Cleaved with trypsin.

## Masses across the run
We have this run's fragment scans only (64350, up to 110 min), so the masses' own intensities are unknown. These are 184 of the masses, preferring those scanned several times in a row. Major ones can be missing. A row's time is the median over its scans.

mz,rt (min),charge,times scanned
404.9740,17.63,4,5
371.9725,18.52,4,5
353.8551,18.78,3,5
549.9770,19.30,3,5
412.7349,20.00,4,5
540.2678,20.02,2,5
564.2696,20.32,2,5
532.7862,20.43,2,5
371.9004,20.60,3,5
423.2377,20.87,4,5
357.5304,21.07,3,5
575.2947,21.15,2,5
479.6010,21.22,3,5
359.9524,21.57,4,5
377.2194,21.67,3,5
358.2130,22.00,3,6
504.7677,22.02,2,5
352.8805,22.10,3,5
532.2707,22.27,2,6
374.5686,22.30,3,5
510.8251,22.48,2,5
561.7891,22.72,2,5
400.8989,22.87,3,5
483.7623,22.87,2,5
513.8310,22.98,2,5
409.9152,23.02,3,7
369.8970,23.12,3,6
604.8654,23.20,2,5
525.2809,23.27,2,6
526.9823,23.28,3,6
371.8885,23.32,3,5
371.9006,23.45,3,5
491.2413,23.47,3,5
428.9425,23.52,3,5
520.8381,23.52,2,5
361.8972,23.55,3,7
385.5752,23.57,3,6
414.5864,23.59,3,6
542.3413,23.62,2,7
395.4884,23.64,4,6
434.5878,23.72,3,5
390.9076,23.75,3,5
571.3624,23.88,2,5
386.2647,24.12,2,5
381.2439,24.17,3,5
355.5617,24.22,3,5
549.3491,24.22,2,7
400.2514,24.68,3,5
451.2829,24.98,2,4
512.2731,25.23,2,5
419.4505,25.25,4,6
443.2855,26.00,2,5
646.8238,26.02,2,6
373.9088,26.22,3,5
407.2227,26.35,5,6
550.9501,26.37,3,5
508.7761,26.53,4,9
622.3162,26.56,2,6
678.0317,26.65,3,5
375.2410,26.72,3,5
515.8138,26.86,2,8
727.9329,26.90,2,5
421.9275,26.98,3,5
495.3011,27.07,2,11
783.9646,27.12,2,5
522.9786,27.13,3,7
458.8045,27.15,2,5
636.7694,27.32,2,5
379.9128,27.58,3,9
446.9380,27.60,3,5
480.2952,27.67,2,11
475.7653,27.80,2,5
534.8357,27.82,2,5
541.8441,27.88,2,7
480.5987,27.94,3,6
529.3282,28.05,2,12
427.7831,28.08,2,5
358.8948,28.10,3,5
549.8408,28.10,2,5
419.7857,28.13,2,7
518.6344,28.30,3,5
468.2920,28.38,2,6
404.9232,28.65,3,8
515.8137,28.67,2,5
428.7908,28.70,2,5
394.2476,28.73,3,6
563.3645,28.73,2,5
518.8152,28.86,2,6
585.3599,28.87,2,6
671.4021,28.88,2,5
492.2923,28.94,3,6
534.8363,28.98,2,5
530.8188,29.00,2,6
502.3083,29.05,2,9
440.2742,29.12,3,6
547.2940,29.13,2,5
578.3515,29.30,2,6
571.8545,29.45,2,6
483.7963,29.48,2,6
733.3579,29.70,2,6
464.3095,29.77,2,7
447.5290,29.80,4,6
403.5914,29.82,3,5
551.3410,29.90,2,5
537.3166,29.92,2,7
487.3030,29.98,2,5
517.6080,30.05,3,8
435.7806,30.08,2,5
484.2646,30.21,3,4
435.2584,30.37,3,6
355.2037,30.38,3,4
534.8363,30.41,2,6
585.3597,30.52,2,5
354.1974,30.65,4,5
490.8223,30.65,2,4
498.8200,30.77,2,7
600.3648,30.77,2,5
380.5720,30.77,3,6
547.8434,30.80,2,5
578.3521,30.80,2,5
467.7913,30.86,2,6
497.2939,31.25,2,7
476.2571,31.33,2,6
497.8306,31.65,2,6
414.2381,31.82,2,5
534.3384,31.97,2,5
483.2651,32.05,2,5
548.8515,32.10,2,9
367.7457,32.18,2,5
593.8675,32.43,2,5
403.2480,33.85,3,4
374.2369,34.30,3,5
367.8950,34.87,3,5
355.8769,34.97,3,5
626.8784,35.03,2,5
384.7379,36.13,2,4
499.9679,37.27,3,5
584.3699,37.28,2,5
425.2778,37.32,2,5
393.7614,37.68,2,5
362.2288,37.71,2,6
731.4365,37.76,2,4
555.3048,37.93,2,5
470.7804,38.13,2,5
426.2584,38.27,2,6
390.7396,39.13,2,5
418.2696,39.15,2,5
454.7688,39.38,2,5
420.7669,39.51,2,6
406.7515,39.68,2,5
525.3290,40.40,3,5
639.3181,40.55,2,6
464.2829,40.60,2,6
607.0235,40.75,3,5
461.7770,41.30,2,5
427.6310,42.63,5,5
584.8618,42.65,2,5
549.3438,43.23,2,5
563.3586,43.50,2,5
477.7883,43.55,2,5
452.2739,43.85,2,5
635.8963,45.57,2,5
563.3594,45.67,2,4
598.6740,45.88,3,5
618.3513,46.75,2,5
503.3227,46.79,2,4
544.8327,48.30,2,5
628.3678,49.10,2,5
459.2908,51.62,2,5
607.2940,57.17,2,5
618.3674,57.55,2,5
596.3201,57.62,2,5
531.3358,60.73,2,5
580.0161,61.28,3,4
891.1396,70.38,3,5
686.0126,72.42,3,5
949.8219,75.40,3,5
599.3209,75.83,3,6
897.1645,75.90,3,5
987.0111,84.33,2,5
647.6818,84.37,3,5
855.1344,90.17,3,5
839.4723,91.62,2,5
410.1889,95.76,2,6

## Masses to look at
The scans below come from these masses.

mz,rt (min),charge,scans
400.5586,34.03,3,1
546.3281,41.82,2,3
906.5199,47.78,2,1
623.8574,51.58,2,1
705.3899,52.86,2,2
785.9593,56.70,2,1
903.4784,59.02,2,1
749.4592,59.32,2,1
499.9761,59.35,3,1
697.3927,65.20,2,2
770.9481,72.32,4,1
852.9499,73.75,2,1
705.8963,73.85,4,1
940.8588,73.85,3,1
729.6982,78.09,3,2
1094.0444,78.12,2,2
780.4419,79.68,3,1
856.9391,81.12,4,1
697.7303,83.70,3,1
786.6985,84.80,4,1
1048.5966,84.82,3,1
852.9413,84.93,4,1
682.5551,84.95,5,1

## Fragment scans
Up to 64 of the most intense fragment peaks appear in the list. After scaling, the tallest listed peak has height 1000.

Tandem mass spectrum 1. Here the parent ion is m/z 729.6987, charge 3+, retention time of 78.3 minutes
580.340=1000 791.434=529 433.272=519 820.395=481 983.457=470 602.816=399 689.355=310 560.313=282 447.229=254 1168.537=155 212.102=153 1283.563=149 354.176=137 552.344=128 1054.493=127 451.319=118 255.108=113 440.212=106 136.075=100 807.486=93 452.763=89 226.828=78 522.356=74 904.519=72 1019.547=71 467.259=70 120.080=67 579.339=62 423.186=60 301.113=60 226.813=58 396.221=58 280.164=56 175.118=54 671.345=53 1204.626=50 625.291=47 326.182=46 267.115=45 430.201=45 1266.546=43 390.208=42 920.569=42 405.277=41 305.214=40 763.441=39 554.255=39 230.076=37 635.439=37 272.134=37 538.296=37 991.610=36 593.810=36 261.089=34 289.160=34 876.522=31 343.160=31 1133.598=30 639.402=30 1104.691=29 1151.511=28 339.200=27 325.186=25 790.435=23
Peak annotations: 175.118 is y1 | 289.160 is y2 | 390.208 is y3 | 447.229 is y4 | 560.313 is y5 | 689.355 is y6 | 820.395 is y7 | 983.457 is y8 | 1054.493 is y9 | 1168.537 is y10 | 1283.563 is y11 | 433.272 is b1 | 580.340 is b2 | 791.434 is b4 | 904.519 is b5 | 1019.547 is b6 | 1204.626 is b8 | 272.134 is y2-NH3 | 430.201 is y4-NH3 | 671.345 is y6-H2O | 1151.511 is y10-NH3 | 1266.546 is y11-NH3 | 405.277 is a1 | 552.344 is a2 | 763.441 is a4 | 876.522 is a5 | 212.102 is internal PN | 230.076 is internal DN | 261.089 is internal ME | 301.113 is internal DNA | 325.186 is internal PNI | 343.160 is internal NID | 440.212 is internal PNID | 554.255 is internal PNIDN | 625.291 is internal PNIDNA | 120.080 is imm(F) | 136.075 is imm(Y) | 305.214 is cleaved tag
Assignment: (tmtpro)-QFPNIDNAYMELGTNR
ID confidence: 99%

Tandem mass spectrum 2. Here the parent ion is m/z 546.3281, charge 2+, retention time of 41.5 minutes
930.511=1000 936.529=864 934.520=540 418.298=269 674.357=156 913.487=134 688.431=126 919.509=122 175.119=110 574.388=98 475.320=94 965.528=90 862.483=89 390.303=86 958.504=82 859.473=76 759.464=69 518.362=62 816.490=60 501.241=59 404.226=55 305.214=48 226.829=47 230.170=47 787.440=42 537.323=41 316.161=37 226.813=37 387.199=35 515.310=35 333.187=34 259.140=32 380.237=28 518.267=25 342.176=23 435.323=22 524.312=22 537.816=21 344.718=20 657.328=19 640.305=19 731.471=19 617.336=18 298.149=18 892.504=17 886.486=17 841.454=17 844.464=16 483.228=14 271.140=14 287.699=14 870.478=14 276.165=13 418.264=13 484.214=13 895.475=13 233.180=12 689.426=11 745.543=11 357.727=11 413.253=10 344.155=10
Peak annotations: 175.119 is y1 | 276.165 is y2 | 333.187 is y3 | 404.226 is y4 | 518.267 is y5 | 617.336 is y6 | 674.357 is y7 | 418.298 is b1 | 475.320 is b2 | 574.388 is b3 | 688.431 is b4 | 759.464 is b5 | 816.490 is b6 | 259.140 is y2-NH3 | 316.161 is y3-NH3 | 387.199 is y4-NH3 | 501.241 is y5-NH3 | 657.328 is y7-NH3 | 390.303 is a1 | 731.471 is a5 | 537.323 is prec-H2O²⁺ | 537.816 is prec-NH3²⁺ | 271.140 is internal GVN | 342.176 is internal GVNA | 344.155 is internal NAGT | 305.214 is cleaved tag
Assignment: (tmtpro)-LGVNAGTR
ID confidence: 99%

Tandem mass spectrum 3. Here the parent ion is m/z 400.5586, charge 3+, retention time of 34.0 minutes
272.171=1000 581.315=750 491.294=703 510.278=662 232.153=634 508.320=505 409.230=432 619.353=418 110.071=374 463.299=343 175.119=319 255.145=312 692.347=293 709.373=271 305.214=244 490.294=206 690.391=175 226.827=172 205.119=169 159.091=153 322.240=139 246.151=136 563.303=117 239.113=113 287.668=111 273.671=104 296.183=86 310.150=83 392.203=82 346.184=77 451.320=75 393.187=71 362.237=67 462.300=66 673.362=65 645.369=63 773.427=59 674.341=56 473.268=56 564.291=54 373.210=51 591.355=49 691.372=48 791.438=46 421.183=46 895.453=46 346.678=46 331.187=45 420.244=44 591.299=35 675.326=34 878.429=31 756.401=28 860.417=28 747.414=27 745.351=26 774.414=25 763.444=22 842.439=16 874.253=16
Peak annotations: 175.119 is y1 | 272.171 is y2 | 409.230 is y3 | 205.119 is y3²⁺ | 510.278 is y4 | 581.315 is y5 | 709.373 is y6 | 491.294 is b1 | 619.353 is b2 | 690.391 is b3 | 791.438 is b4 | 255.145 is y2-NH3 | 392.203 is y3-NH3 | 563.303 is y5-H2O | 564.291 is y5-NH3 | 692.347 is y6-NH3 | 346.184 is y6-H2O²⁺ | 346.678 is y6-NH3²⁺ | 673.362 is b3-NH3 | 773.427 is b4-H2O | 774.414 is b4-NH3 | 463.299 is a1 | 591.355 is a2 | 763.444 is a4 | 239.113 is internal TH | 310.150 is internal ATH | 110.071 is imm(H) | 159.091 is imm(W) | 305.214 is cleaved tag
Assignment: (tmtpro)-WQATHPR
ID confidence: 99%

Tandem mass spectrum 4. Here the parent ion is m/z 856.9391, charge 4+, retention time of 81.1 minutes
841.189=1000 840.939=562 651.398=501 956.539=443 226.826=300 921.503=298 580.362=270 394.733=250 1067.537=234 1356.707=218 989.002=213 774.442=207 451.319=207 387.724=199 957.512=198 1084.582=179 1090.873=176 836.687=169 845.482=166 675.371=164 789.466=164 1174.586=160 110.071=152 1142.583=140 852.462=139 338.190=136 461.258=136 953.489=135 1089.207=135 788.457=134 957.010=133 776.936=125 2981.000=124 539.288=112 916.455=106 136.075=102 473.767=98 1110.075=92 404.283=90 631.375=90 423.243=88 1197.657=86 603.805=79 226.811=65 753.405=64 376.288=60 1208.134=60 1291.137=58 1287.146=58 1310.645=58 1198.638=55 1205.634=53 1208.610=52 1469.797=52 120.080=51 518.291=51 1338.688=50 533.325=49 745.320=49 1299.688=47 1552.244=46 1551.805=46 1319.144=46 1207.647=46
Peak annotations: 451.319 is y1 | 580.362 is y2 | 651.398 is y3 | 788.457 is y4 | 394.733 is y4²⁺ | 845.482 is y5 | 423.243 is y5²⁺ | 473.767 is y6²⁺ | 539.288 is y7²⁺ | 603.805 is y8²⁺ | 404.283 is b1 | 533.325 is b2 | 953.489 is b14²⁺ | 989.002 is b15²⁺ | 1110.075 is b17²⁺ | 1174.586 is b18²⁺ | 1319.144 is b21²⁺ | 1310.645 is b21-NH3²⁺ | 376.288 is a1 | 840.939 is prec-CH4SO⁴⁺ | 110.071 is imm(H) | 841.189 is prec-CH4SO⁴⁺ iso1
Assignment: (tmtpro)-VEM(ox)VQIVRPEDSMAALEEMTGHAEK(tmtpro)
ID confidence: 95%
Close rivals: (tmtpro)-VEMVQIVRPEDSM(ox)AALEEMTGHAEK(tmtpro) (5%)

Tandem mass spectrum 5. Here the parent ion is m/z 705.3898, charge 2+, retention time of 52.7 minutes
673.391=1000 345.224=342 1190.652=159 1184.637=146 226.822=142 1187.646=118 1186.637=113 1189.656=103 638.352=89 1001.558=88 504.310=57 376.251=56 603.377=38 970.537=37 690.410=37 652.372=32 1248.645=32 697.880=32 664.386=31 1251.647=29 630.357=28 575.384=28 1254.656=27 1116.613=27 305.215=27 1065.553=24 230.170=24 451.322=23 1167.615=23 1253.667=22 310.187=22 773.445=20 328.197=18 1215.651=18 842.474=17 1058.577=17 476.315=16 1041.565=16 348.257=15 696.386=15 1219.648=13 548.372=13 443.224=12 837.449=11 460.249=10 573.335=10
Peak annotations: 345.224 is y3 | 460.249 is y4 | 573.335 is y5 | 376.251 is b1 | 504.310 is b2 | 603.377 is b3 | 690.410 is b4 | 837.449 is b5 | 1065.553 is b7 | 328.197 is y3-NH3 | 443.224 is y4-NH3 | 842.474 is y8-CH4SO | 970.537 is y9-CH4SO | 773.445 is b5-CH4SO | 1001.558 is b7-CH4SO | 1058.577 is b8-CH4SO | 348.257 is a1 | 476.315 is a2 | 575.384 is a3 | 673.391 is prec-CH4SO²⁺ | 696.386 is prec-H2O²⁺ | 305.215 is cleaved tag
Assignment: (tmtpro)-AQVSM(ox)LDGIR
ID confidence: 99%

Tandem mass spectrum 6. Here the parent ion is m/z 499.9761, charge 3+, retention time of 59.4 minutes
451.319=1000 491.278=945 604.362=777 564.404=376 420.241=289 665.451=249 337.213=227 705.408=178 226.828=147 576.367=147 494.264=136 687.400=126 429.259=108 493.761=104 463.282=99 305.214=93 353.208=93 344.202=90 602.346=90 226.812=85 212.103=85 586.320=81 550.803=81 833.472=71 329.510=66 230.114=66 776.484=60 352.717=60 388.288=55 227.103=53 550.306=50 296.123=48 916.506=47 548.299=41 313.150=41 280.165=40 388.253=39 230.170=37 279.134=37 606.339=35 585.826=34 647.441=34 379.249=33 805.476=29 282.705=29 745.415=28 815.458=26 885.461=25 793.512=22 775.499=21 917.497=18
Peak annotations: 451.319 is y1 | 564.404 is y2 | 282.705 is y2²⁺ | 665.451 is y3 | 793.512 is y4 | 420.241 is b1 | 491.278 is b2 | 604.362 is b3 | 705.408 is b4 | 833.472 is b5 | 647.441 is y3-H2O | 775.499 is y4-H2O | 776.484 is y4-NH3 | 388.253 is y4-H2O²⁺ | 687.400 is b4-H2O | 815.458 is b5-H2O | 916.506 is b6-H2O | 917.497 is b6-NH3 | 463.282 is a2 | 576.367 is a3 | 805.476 is a5 | 212.103 is internal TQ-H2O | 230.114 is internal TQ | 305.214 is cleaved tag
Assignment: (tmtpro)-DAITQTLK(tmtpro)
ID confidence: 99%

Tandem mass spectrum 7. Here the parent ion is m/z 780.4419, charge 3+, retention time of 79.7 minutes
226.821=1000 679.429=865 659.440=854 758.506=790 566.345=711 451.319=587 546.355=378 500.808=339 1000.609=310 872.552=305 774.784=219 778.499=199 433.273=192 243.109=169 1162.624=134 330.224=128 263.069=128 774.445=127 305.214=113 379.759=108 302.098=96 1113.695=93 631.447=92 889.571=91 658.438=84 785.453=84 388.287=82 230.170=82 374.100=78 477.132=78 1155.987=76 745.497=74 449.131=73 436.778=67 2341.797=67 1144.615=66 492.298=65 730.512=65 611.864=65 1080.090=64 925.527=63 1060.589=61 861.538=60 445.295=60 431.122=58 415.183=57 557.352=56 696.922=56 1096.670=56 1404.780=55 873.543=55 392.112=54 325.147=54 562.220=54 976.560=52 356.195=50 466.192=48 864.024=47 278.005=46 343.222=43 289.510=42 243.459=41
Peak annotations: 451.319 is y1 | 566.345 is y2 | 679.429 is y3 | 778.499 is y4 | 925.527 is y5 | 433.273 is b1 | 546.355 is b2 | 659.440 is b3 | 758.506 is b4 | 872.552 is b5 | 1000.609 is b6 | 1113.695 is b7 | 861.538 is y5-CH4SO | 976.560 is y6-CH4SO | 1162.624 is y8-CH4SO | 1096.670 is b7-NH3 | 631.447 is a3 | 730.512 is a4 | 774.445 is prec-H2O³⁺ | 243.109 is internal NQ | 263.069 is internal DM(ox) | 302.098 is internal GED | 356.195 is internal NQL | 374.100 is internal EDM(ox)-H2O | 392.112 is internal EDM(ox) | 415.183 is internal LGED | 449.131 is internal GEDM(ox) | 305.214 is cleaved tag | 774.784 is prec-H2O³⁺ iso1
Assignment: (tmtpro)-QLLVNQLGEDM(ox)VLDK(tmtpro)
ID confidence: 99%

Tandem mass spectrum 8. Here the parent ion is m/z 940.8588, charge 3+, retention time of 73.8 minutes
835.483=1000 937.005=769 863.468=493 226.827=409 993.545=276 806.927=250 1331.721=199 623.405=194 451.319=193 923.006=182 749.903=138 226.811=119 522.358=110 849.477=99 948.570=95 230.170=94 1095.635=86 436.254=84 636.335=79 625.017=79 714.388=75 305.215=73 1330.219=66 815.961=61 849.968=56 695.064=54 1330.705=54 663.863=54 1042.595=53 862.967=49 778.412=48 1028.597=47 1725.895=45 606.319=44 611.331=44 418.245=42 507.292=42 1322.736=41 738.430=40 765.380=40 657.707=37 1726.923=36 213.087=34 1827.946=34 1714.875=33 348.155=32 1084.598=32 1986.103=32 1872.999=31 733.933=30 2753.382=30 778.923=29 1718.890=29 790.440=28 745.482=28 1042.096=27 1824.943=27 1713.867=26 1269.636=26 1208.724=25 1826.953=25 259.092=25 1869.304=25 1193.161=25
Peak annotations: 451.319 is y1 | 522.358 is y2 | 623.405 is y3 | 738.430 is y4 | 835.483 is y5 | 418.245 is y5²⁺ | 948.570 is y6 | 1095.635 is y7 | 1208.724 is y8 | 1028.597 is y14²⁺ | 1193.161 is y17²⁺ | 436.254 is b1 | 507.292 is b2 | 636.335 is b3 | 765.380 is b4 | 663.863 is b6²⁺ | 714.388 is b7²⁺ | 749.903 is b8²⁺ | 778.412 is b9²⁺ | 806.927 is b10²⁺ | 863.468 is b11²⁺ | 1872.999 is b12 | 937.005 is b12²⁺ | 1986.103 is b13 | 993.545 is b13²⁺ | 1084.598 is y15-NH3²⁺ | 213.087 is internal PD | 259.092 is internal EE | 305.215 is cleaved tag
Assignment: (tmtpro)-MAEEEK(tmtpro)TAGGLFIPDTAK(tmtpro)
ID confidence: 99%

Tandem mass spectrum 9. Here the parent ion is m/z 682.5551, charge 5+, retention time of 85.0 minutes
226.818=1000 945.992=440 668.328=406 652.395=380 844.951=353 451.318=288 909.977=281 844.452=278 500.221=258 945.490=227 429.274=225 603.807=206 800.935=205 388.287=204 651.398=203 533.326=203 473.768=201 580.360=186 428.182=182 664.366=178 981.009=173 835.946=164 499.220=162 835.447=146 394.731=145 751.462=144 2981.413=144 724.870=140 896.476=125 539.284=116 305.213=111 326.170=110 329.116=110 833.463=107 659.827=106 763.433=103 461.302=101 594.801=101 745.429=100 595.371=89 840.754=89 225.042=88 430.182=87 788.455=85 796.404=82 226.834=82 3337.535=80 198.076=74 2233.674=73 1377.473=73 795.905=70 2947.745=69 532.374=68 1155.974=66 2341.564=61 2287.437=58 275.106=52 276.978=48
Against scan 4, the neutral mass is about 15.99 Da lighter. Recurring here: scan 4's y1, y2, y3, y4, y4²⁺, y6²⁺, y7²⁺ and y8²⁺. Moved by the same mass, divided by the ion's charge: that scan's b14²⁺ to 945.490, b15²⁺ to 981.009.
Peak annotations: 451.318 is y1 | 580.360 is y2 | 651.398 is y3 | 788.455 is y4 | 394.731 is y4²⁺ | 473.768 is y6²⁺ | 539.284 is y7²⁺ | 603.807 is y8²⁺ | 668.328 is y9²⁺ | 724.870 is y10²⁺ | 795.905 is y12²⁺ | 533.326 is b2 | 664.366 is b3 | 763.433 is b4 | 800.935 is b11²⁺ | 844.452 is b12²⁺ | 909.977 is b13²⁺ | 945.490 is b14²⁺ | 981.009 is b15²⁺ | 594.801 is y8-H2O²⁺ | 835.447 is b12-H2O²⁺ | 835.946 is b12-NH3²⁺ | 305.213 is cleaved tag | 796.404 is y12²⁺ iso1 | 844.951 is b12²⁺ iso1 | 945.992 is b14²⁺ iso1
Assignment: (tmtpro)-VEMVQIVRPEDSMAALEEMTGHAEK(tmtpro)
ID confidence: 99%

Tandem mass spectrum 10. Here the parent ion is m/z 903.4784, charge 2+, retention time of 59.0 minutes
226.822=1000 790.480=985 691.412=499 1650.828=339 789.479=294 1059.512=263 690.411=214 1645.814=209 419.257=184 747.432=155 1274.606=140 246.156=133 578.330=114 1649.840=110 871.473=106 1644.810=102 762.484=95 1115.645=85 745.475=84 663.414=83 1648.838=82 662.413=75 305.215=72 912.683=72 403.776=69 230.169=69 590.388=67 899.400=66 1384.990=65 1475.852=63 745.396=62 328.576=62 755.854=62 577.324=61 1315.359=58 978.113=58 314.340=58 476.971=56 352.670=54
Peak annotations: 246.156 is y2 | 1059.512 is y10 | 1274.606 is y12 | 419.257 is b1 | 747.432 is b4 | 1115.645 is b8 | 305.215 is cleaved tag
Assignment: (tmtpro)-NITNPTVALGC(cam)DAR
ID confidence: 90%

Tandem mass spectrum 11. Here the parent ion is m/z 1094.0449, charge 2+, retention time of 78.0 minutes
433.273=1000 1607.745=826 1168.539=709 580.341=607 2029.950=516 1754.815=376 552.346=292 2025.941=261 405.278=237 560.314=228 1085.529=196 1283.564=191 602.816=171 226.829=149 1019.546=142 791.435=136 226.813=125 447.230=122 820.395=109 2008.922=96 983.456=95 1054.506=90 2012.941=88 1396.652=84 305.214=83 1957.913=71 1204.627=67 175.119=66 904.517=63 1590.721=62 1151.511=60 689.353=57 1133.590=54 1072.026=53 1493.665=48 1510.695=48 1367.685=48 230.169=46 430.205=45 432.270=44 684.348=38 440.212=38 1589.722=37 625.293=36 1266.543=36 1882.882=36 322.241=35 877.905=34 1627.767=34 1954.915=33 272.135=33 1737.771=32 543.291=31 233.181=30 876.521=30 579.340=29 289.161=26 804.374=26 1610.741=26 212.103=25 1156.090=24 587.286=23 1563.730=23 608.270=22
The same neutral mass as scan 1, in a different charge state and at about the same time. Shared peaks include scan 1's y4, y5, y6, y7, y8, y9, y10 and y11.
Peak annotations: 175.119 is y1 | 289.161 is y2 | 447.230 is y4 | 560.314 is y5 | 689.353 is y6 | 820.395 is y7 | 983.456 is y8 | 1054.506 is y9 | 1168.539 is y10 | 1283.564 is y11 | 1396.652 is y12 | 1510.695 is y13 | 1607.745 is y14 | 804.374 is y14²⁺ | 1754.815 is y15 | 877.905 is y15²⁺ | 433.273 is b1 | 580.341 is b2 | 791.435 is b4 | 904.517 is b5 | 1019.546 is b6 | 1133.590 is b7 | 1204.627 is b8 | 1367.685 is b9 | 1627.767 is b11 | 272.135 is y2-NH3 | 430.205 is y4-NH3 | 543.291 is y5-NH3 | 1151.511 is y10-NH3 | 1266.543 is y11-NH3 | 1493.665 is y13-NH3 | 1589.722 is y14-H2O | 1590.721 is y14-NH3 | 1737.771 is y15-NH3 | 1610.741 is b11-NH3 | 405.278 is a1 | 552.346 is a2 | 876.521 is a5 | 1085.529 is prec-NH3²⁺ | 212.103 is internal PN | 440.212 is internal PNID | 625.293 is internal PNIDNA | 305.214 is cleaved tag
Assignment: (tmtpro)-QFPNIDNAYMELGTNR
ID confidence: 99%

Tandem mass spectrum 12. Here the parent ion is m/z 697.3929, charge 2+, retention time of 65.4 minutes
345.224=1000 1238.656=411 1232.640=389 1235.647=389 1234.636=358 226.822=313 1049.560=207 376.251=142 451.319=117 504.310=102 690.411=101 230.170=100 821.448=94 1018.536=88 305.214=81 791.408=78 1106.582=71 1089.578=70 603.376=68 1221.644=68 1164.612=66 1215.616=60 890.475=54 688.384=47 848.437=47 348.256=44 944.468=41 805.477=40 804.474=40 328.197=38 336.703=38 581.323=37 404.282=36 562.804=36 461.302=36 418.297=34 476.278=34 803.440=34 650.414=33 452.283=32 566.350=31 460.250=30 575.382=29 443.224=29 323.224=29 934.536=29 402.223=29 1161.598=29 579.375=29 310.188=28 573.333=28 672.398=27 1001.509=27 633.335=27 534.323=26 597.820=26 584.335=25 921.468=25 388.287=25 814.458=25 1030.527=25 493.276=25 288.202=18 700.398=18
Against scan 5, this peptide measures about 15.99 Da lighter. Shared peaks include scan 5's b1, b2, b3, b4, y3, y4 and y5. Moved by the same mass: scan 5's b5 to 821.448, b7 to 1049.560.
Peak annotations: 288.202 is y2 | 345.224 is y3 | 460.250 is y4 | 573.333 is y5 | 791.408 is y7 | 890.475 is y8 | 1018.536 is y9 | 376.251 is b1 | 504.310 is b2 | 603.376 is b3 | 690.411 is b4 | 821.448 is b5 | 934.536 is b6 | 1049.560 is b7 | 1106.582 is b8 | 328.197 is y3-NH3 | 443.224 is y4-NH3 | 1001.509 is y9-NH3 | 672.398 is b4-H2O | 803.440 is b5-H2O | 348.256 is a1 | 575.382 is a3 | 688.384 is prec-H2O²⁺ | 305.214 is cleaved tag
Assignment: (tmtpro)-AQVSMLDGIR
ID confidence: 99%

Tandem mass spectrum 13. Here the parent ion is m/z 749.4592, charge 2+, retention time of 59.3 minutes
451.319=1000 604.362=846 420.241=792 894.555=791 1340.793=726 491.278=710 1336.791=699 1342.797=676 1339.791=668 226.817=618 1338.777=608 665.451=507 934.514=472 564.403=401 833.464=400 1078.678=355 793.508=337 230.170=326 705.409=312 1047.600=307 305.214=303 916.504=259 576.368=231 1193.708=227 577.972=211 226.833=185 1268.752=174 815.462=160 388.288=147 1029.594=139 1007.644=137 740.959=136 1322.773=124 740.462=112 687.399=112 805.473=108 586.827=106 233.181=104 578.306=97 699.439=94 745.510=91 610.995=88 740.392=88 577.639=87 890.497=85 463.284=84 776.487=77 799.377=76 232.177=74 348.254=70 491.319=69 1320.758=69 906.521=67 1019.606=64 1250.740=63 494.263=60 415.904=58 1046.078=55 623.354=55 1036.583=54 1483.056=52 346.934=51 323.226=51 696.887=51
Same neutral mass as scan 6, at another charge and at about the same time. The peaks in common include that scan's b2, b3, b4, b5, y1, y2, y3 and y4.
Peak annotations: 451.319 is y1 | 564.403 is y2 | 665.451 is y3 | 793.508 is y4 | 894.555 is y5 | 1007.644 is y6 | 1078.678 is y7 | 420.241 is b1 | 491.278 is b2 | 604.362 is b3 | 705.409 is b4 | 833.464 is b5 | 934.514 is b6 | 1047.600 is b7 | 776.487 is y4-NH3 | 687.399 is b4-H2O | 815.462 is b5-H2O | 916.504 is b6-H2O | 1029.594 is b7-H2O | 463.284 is a2 | 576.368 is a3 | 805.473 is a5 | 906.521 is a6 | 1019.606 is a7 | 305.214 is cleaved tag
Assignment: (tmtpro)-DAITQTLK(tmtpro)
ID confidence: 99%

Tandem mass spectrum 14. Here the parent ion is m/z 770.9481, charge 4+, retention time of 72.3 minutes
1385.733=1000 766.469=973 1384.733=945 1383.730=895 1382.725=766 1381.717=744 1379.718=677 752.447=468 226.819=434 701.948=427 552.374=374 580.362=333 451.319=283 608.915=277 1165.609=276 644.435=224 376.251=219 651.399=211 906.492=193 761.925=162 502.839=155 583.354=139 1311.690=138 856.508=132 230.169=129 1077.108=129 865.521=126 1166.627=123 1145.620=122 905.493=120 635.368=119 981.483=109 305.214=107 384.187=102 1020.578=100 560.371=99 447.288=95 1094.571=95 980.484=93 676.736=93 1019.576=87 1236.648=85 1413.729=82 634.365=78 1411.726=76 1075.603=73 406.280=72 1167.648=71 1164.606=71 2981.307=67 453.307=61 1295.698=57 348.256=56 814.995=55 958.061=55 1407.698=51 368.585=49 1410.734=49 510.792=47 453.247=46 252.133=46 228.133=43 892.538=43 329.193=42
Peak annotations: 451.319 is y1 | 580.362 is y2 | 651.399 is y3 | 752.447 is y4 | 453.307 is b3²⁺ | 502.839 is b4²⁺ | 552.374 is b5²⁺ | 608.915 is b6²⁺ | 644.435 is b7²⁺ | 701.948 is b8²⁺ | 766.469 is b9²⁺ | 814.995 is b10²⁺ | 865.521 is b11²⁺ | 958.061 is b13²⁺ | 856.508 is b11-H2O²⁺ | 384.187 is internal PTAN | 305.214 is cleaved tag
Assignment: (tmtpro)-K(tmtpro)PAVVLADEPTANLDSVTAEK(tmtpro)
ID confidence: 99%

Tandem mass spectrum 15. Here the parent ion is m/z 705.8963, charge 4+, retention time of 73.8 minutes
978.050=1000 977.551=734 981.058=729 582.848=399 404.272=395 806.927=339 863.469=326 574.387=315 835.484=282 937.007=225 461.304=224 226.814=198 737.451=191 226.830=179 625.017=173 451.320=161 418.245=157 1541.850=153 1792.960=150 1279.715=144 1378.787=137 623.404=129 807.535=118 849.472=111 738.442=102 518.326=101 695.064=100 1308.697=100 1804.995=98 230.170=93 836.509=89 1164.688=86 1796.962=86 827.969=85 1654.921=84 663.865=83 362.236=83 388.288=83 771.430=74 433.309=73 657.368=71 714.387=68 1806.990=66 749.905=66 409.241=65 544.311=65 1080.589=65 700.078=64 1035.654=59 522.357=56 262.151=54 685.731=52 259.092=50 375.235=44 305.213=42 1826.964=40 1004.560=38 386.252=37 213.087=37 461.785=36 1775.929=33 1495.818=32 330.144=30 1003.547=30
Same neutral mass as scan 8, at another charge and at about the same time. Shared peaks include that scan's b10²⁺, b11²⁺, b12²⁺, y1, y2, y3, y5 and y5²⁺.
Peak annotations: 451.320 is y1 | 522.357 is y2 | 623.404 is y3 | 835.484 is y5 | 418.245 is y5²⁺ | 663.865 is b6²⁺ | 714.387 is b7²⁺ | 749.905 is b8²⁺ | 806.927 is b10²⁺ | 863.469 is b11²⁺ | 937.007 is b12²⁺ | 433.309 is y1-H2O | 409.241 is y5-H2O²⁺ | 305.213 is cleaved tag
Assignment: (tmtpro)-MAEEEK(tmtpro)TAGGLFIPDTAK(tmtpro)
ID confidence: 99%
Probably mixed in: (tmtpro)-GVIYVDEIDK(tmtpro)ISR, 3+, precursor 705.75. Ions: 262.151 is y2 | 375.235 is y3 | 461.304 is b2 | 574.387 is b3 | 737.451 is b4 | 807.535 is y4 | 1035.654 is y6 | 1080.589 is b7 | 1164.688 is y7 | 1279.715 is y8 | 1308.697 is b9 | 1378.787 is y9 | 1541.850 is y10

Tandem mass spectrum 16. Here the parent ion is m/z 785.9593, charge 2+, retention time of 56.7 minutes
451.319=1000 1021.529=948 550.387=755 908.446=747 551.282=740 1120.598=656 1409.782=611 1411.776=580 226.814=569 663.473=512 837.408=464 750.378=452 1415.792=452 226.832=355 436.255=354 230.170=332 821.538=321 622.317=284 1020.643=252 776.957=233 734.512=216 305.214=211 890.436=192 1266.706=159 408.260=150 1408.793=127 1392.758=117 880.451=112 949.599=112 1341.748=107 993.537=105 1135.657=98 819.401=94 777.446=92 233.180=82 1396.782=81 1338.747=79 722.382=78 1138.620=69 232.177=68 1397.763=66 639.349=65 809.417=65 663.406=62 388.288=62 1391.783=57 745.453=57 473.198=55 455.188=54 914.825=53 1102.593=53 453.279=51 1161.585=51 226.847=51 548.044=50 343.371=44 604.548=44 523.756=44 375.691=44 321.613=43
Peak annotations: 451.319 is y1 | 550.387 is y2 | 663.473 is y3 | 734.512 is y4 | 821.538 is y5 | 949.599 is y6 | 1020.643 is y7 | 1135.657 is y8 | 436.255 is b1 | 551.282 is b2 | 622.317 is b3 | 750.378 is b4 | 837.408 is b5 | 908.446 is b6 | 1021.529 is b7 | 1120.598 is b8 | 819.401 is b5-H2O | 890.436 is b6-H2O | 1102.593 is b8-H2O | 408.260 is a1 | 722.382 is a4 | 809.417 is a5 | 880.451 is a6 | 993.537 is a7 | 776.957 is prec-H2O²⁺ | 777.446 is prec-NH3²⁺ | 305.214 is cleaved tag
Assignment: (tmtpro)-MDAQSAIVK(tmtpro)
ID confidence: 99%

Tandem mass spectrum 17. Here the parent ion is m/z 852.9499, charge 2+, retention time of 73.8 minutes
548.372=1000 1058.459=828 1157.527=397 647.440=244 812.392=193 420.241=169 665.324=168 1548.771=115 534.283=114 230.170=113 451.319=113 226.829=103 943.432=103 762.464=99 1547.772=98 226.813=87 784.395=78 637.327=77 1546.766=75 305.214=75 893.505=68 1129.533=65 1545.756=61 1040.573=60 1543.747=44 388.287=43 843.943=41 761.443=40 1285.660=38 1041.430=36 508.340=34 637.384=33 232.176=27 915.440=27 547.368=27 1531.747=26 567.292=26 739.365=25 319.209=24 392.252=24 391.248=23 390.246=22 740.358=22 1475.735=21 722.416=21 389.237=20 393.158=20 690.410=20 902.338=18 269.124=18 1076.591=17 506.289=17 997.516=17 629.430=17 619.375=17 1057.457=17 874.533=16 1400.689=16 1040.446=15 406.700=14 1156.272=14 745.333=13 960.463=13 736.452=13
Peak annotations: 451.319 is y1 | 548.372 is y2 | 647.440 is y3 | 762.464 is y4 | 893.505 is y5 | 1040.573 is y6 | 1285.660 is y8 | 420.241 is b1 | 534.283 is b2 | 665.324 is b3 | 812.392 is b4 | 943.432 is b5 | 1058.459 is b6 | 1157.527 is b7 | 629.430 is y3-H2O | 1040.446 is b6-H2O | 1041.430 is b6-NH3 | 506.289 is a2 | 637.327 is a3 | 784.395 is a4 | 915.440 is a5 | 1129.533 is a7 | 843.943 is prec-H2O²⁺ | 393.158 is internal NMF | 305.214 is cleaved tag
Assignment: (tmtpro)-DNMFMDVPK(tmtpro)
ID confidence: 99%
Probably mixed in: (tmtpro)-LNSAAISDYAPNGLQVEGK(tmtpro), 3+, precursor 852.47. Ions: 508.340 is y2 | 619.375 is b3 | 637.384 is y3 | 690.410 is b4 | 736.452 is y4 | 761.443 is b5 | 874.533 is b6 | 1076.591 is b8

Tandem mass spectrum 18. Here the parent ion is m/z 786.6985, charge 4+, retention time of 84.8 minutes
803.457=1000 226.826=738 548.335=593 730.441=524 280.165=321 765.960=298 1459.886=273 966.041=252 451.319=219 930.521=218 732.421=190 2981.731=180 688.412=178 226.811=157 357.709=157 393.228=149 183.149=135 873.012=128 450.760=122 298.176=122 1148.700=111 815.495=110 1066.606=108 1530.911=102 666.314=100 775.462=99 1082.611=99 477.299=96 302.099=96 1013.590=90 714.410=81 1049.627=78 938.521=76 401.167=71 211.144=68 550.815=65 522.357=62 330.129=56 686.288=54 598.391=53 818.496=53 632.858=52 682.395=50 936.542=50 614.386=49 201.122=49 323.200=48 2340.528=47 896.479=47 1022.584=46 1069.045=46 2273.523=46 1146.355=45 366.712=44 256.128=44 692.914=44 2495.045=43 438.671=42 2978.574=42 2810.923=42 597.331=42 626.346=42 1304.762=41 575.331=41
Peak annotations: 936.542 is y5 | 1049.627 is y6 | 1148.700 is y7 | 1459.886 is y10 | 730.441 is y10²⁺ | 1530.911 is y11 | 765.960 is y11²⁺ | 815.495 is y12²⁺ | 873.012 is y13²⁺ | 930.521 is y14²⁺ | 966.041 is y15²⁺ | 1022.584 is y16²⁺ | 477.299 is b2 | 548.335 is b3 | 732.421 is b5 | 803.457 is b6 | 1013.590 is b8 | 714.410 is b5-H2O | 1082.611 is b9-H2O | 775.462 is a6 | 183.149 is internal PL-CO | 201.122 is internal LS | 211.144 is internal PL | 256.128 is internal APS | 280.165 is internal PLS-H2O | 298.176 is internal PLS | 302.099 is internal ADD | 330.129 is internal DDV | 401.167 is internal ADDV
Assignment: (tmtpro)-TAAPSAPLSIADDVAPTIVIAK(tmtpro)EER
ID confidence: 99%

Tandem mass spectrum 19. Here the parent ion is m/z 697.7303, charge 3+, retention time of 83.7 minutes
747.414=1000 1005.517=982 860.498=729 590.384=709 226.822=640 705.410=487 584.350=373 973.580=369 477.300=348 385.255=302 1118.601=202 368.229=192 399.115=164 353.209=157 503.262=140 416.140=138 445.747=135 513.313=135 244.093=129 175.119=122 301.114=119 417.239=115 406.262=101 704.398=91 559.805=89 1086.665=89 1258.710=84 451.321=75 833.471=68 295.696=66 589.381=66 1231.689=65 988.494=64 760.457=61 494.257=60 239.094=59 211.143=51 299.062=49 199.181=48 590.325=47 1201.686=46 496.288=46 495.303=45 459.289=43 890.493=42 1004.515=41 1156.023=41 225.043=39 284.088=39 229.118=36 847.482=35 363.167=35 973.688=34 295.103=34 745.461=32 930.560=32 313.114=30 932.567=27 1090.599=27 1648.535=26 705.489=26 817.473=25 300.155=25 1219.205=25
Peak annotations: 175.119 is y1 | 385.255 is y3 | 513.313 is y4 | 584.350 is y5 | 747.414 is y6 | 860.498 is y7 | 973.580 is y8 | 1086.665 is y9 | 1201.686 is y10 | 1258.710 is y11 | 406.262 is b1 | 477.300 is b2 | 590.384 is b3 | 705.410 is b4 | 833.471 is b5 | 890.493 is b6 | 1005.517 is b7 | 1118.601 is b8 | 1231.689 is b9 | 368.229 is y3-NH3 | 495.303 is y4-H2O | 496.288 is y4-NH3 | 459.289 is b2-H2O | 988.494 is b7-NH3 | 1090.599 is a8 | 211.143 is internal PI | 229.118 is internal LD | 244.093 is internal DQ | 300.155 is internal ALD | 301.114 is internal DQG | 363.167 is internal YAQ | 416.140 is internal DQGD
Assignment: (tmtpro)-TALDQGDLLLYAQPIR
ID confidence: 99%

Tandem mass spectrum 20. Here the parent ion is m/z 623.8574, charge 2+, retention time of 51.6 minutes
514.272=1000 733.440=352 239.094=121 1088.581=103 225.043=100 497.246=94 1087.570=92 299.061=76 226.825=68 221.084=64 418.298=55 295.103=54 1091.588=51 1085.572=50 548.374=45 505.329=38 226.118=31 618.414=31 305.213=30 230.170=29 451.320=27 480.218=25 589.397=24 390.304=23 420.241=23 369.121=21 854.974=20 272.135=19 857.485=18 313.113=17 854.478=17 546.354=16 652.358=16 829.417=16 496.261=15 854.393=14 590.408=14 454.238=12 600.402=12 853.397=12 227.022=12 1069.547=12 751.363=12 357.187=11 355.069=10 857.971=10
Peak annotations: 514.272 is y4 | 829.417 is y7 | 418.298 is b1 | 505.329 is b2 | 618.414 is b3 | 733.440 is b4 | 272.135 is y2-NH3 | 496.261 is y4-H2O | 497.246 is y4-NH3 | 600.402 is b3-H2O | 390.304 is a1 | 226.118 is internal PQ | 305.213 is cleaved tag
Assignment: (tmtpro)-LSIDPQNR
ID confidence: 60%
Close rivals: another sequence or form (40%)

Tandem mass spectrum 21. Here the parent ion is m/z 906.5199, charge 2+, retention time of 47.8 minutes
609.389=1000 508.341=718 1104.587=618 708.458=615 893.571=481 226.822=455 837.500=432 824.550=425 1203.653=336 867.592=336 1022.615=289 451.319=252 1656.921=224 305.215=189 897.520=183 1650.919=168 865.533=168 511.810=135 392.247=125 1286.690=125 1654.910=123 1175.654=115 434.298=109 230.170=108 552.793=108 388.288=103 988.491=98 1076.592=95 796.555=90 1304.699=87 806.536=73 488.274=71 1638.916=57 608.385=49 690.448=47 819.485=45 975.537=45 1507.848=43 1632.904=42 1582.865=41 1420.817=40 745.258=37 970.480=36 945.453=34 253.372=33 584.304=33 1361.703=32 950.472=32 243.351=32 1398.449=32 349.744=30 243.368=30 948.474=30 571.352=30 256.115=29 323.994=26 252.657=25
Peak annotations: 451.319 is y1 | 508.341 is y2 | 609.389 is y3 | 708.458 is y4 | 837.500 is y5 | 988.491 is y6 | 392.247 is b1 | 824.550 is b2 | 975.537 is b3 | 1104.587 is b4 | 552.793 is b4²⁺ | 1203.653 is b5 | 1304.699 is b6 | 434.298 is y1-NH3 | 690.448 is y4-H2O | 819.485 is y5-H2O | 970.480 is y6-H2O | 806.536 is b2-H2O | 1286.690 is b6-H2O | 796.555 is a2 | 1076.592 is a4 | 1175.654 is a5 | 897.520 is prec-H2O²⁺ | 584.304 is internal K(tmtpro)C(triox) | 305.215 is cleaved tag
Assignment: (tmtpro)-SK(tmtpro)C(triox)EVTGK(tmtpro)
ID confidence: 90%

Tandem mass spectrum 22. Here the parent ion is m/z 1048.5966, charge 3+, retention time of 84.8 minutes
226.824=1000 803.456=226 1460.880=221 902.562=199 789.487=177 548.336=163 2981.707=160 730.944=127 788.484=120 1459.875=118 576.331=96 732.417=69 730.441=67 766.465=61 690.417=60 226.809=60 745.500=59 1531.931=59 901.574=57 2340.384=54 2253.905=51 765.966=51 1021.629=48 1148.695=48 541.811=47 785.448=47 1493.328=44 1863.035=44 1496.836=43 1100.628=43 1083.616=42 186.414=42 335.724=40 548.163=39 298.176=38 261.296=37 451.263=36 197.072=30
Same neutral mass as scan 18, at another charge and at about the same time. Shared peaks include scan 18's b3, b5, b6, y7, y10, y10²⁺ and y11²⁺.
Peak annotations: 1148.695 is y7 | 1459.875 is y10 | 730.441 is y10²⁺ | 765.966 is y11²⁺ | 548.336 is b3 | 732.417 is b5 | 803.456 is b6 | 1100.628 is b9 | 785.448 is b6-H2O | 298.176 is internal PLS | 766.465 is y11²⁺ iso1
Assignment: (tmtpro)-TAAPSAPLSIADDVAPTIVIAK(tmtpro)EER
ID confidence: 90%

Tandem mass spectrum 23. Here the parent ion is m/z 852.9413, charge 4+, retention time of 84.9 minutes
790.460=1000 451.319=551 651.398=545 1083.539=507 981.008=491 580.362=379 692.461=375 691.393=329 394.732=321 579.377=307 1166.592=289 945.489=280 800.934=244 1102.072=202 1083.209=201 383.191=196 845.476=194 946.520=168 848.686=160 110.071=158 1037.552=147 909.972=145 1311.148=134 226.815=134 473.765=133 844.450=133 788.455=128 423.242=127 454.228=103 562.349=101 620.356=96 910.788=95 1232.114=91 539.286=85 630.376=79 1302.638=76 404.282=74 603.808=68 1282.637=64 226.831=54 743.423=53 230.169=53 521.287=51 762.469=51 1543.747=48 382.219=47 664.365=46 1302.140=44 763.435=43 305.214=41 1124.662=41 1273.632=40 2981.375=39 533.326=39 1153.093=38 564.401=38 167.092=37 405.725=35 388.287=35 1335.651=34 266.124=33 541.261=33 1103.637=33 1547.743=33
The same neutral mass as scan 9, at another charge and at about the same time. Shared peaks include scan 9's y1, y2, y3, y4, y4²⁺, y6²⁺, y7²⁺ and y8²⁺.
Peak annotations: 451.319 is y1 | 580.362 is y2 | 651.398 is y3 | 788.455 is y4 | 394.732 is y4²⁺ | 845.476 is y5 | 423.242 is y5²⁺ | 946.520 is y6 | 473.765 is y6²⁺ | 539.286 is y7²⁺ | 603.808 is y8²⁺ | 1335.651 is y9 | 404.282 is b1 | 533.326 is b2 | 664.365 is b3 | 763.435 is b4 | 1103.637 is b7 | 630.376 is b8²⁺ | 743.423 is b10²⁺ | 800.934 is b11²⁺ | 844.450 is b12²⁺ | 909.972 is b13²⁺ | 945.489 is b14²⁺ | 981.008 is b15²⁺ | 1037.552 is b16²⁺ | 1102.072 is b17²⁺ | 1166.592 is b18²⁺ | 1232.114 is b19²⁺ | 1282.637 is b20²⁺ | 1311.148 is b21²⁺ | 562.349 is y2-H2O | 1273.632 is b20-H2O²⁺ | 1302.140 is b21-H2O²⁺ | 1302.638 is b21-NH3²⁺ | 848.686 is prec-NH3⁴⁺ | 266.124 is internal GHA | 110.071 is imm(H) | 305.214 is cleaved tag
Assignment: (tmtpro)-VEMVQIVRPEDSMAALEEMTGHAEK(tmtpro)
ID confidence: 99%
Probably mixed in: (tmtpro)-SEVAVPGIDASTFDGIIQK(tmtpro), 3+, precursor 852.48. Ions: 521.287 is b2 | 579.377 is y2 | 620.356 is b3 | 691.393 is b4 | 692.461 is y3 | 790.460 is b5 | 1124.662 is y7

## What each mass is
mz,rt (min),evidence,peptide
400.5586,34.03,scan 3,(tmtpro)-WQATHPR
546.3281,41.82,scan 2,(tmtpro)-LGVNAGTR
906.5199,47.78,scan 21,(tmtpro)-SK(tmtpro)C(triox)EVTGK(tmtpro)
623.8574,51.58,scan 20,(tmtpro)-LSIDPQNR (uncertain)
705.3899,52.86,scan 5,(tmtpro)-AQVSM(ox)LDGIR
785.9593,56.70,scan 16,(tmtpro)-MDAQSAIVK(tmtpro)
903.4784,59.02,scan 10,(tmtpro)-NITNPTVALGC(cam)DAR
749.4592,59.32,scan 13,(tmtpro)-DAITQTLK(tmtpro)
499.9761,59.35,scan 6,(tmtpro)-DAITQTLK(tmtpro)
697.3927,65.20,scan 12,(tmtpro)-AQVSMLDGIR
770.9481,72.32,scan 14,(tmtpro)-K(tmtpro)PAVVLADEPTANLDSVTAEK(tmtpro)
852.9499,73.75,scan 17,(tmtpro)-DNMFMDVPK(tmtpro)
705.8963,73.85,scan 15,(tmtpro)-MAEEEK(tmtpro)TAGGLFIPDTAK(tmtpro)
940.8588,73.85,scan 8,(tmtpro)-MAEEEK(tmtpro)TAGGLFIPDTAK(tmtpro)
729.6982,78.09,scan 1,(tmtpro)-QFPNIDNAYMELGTNR
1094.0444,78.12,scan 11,(tmtpro)-QFPNIDNAYMELGTNR
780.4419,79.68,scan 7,(tmtpro)-QLLVNQLGEDM(ox)VLDK(tmtpro)
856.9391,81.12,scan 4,(tmtpro)-VEM(ox)VQIVRPEDSMAALEEMTGHAEK(tmtpro) (site uncertain)
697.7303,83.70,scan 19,(tmtpro)-TALDQGDLLLYAQPIR
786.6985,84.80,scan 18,(tmtpro)-TAAPSAPLSIADDVAPTIVIAK(tmtpro)EER
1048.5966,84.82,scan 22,(tmtpro)-TAAPSAPLSIADDVAPTIVIAK(tmtpro)EER
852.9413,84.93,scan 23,(tmtpro)-VEMVQIVRPEDSMAALEEMTGHAEK(tmtpro)
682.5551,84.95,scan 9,(tmtpro)-VEMVQIVRPEDSMAALEEMTGHAEK(tmtpro)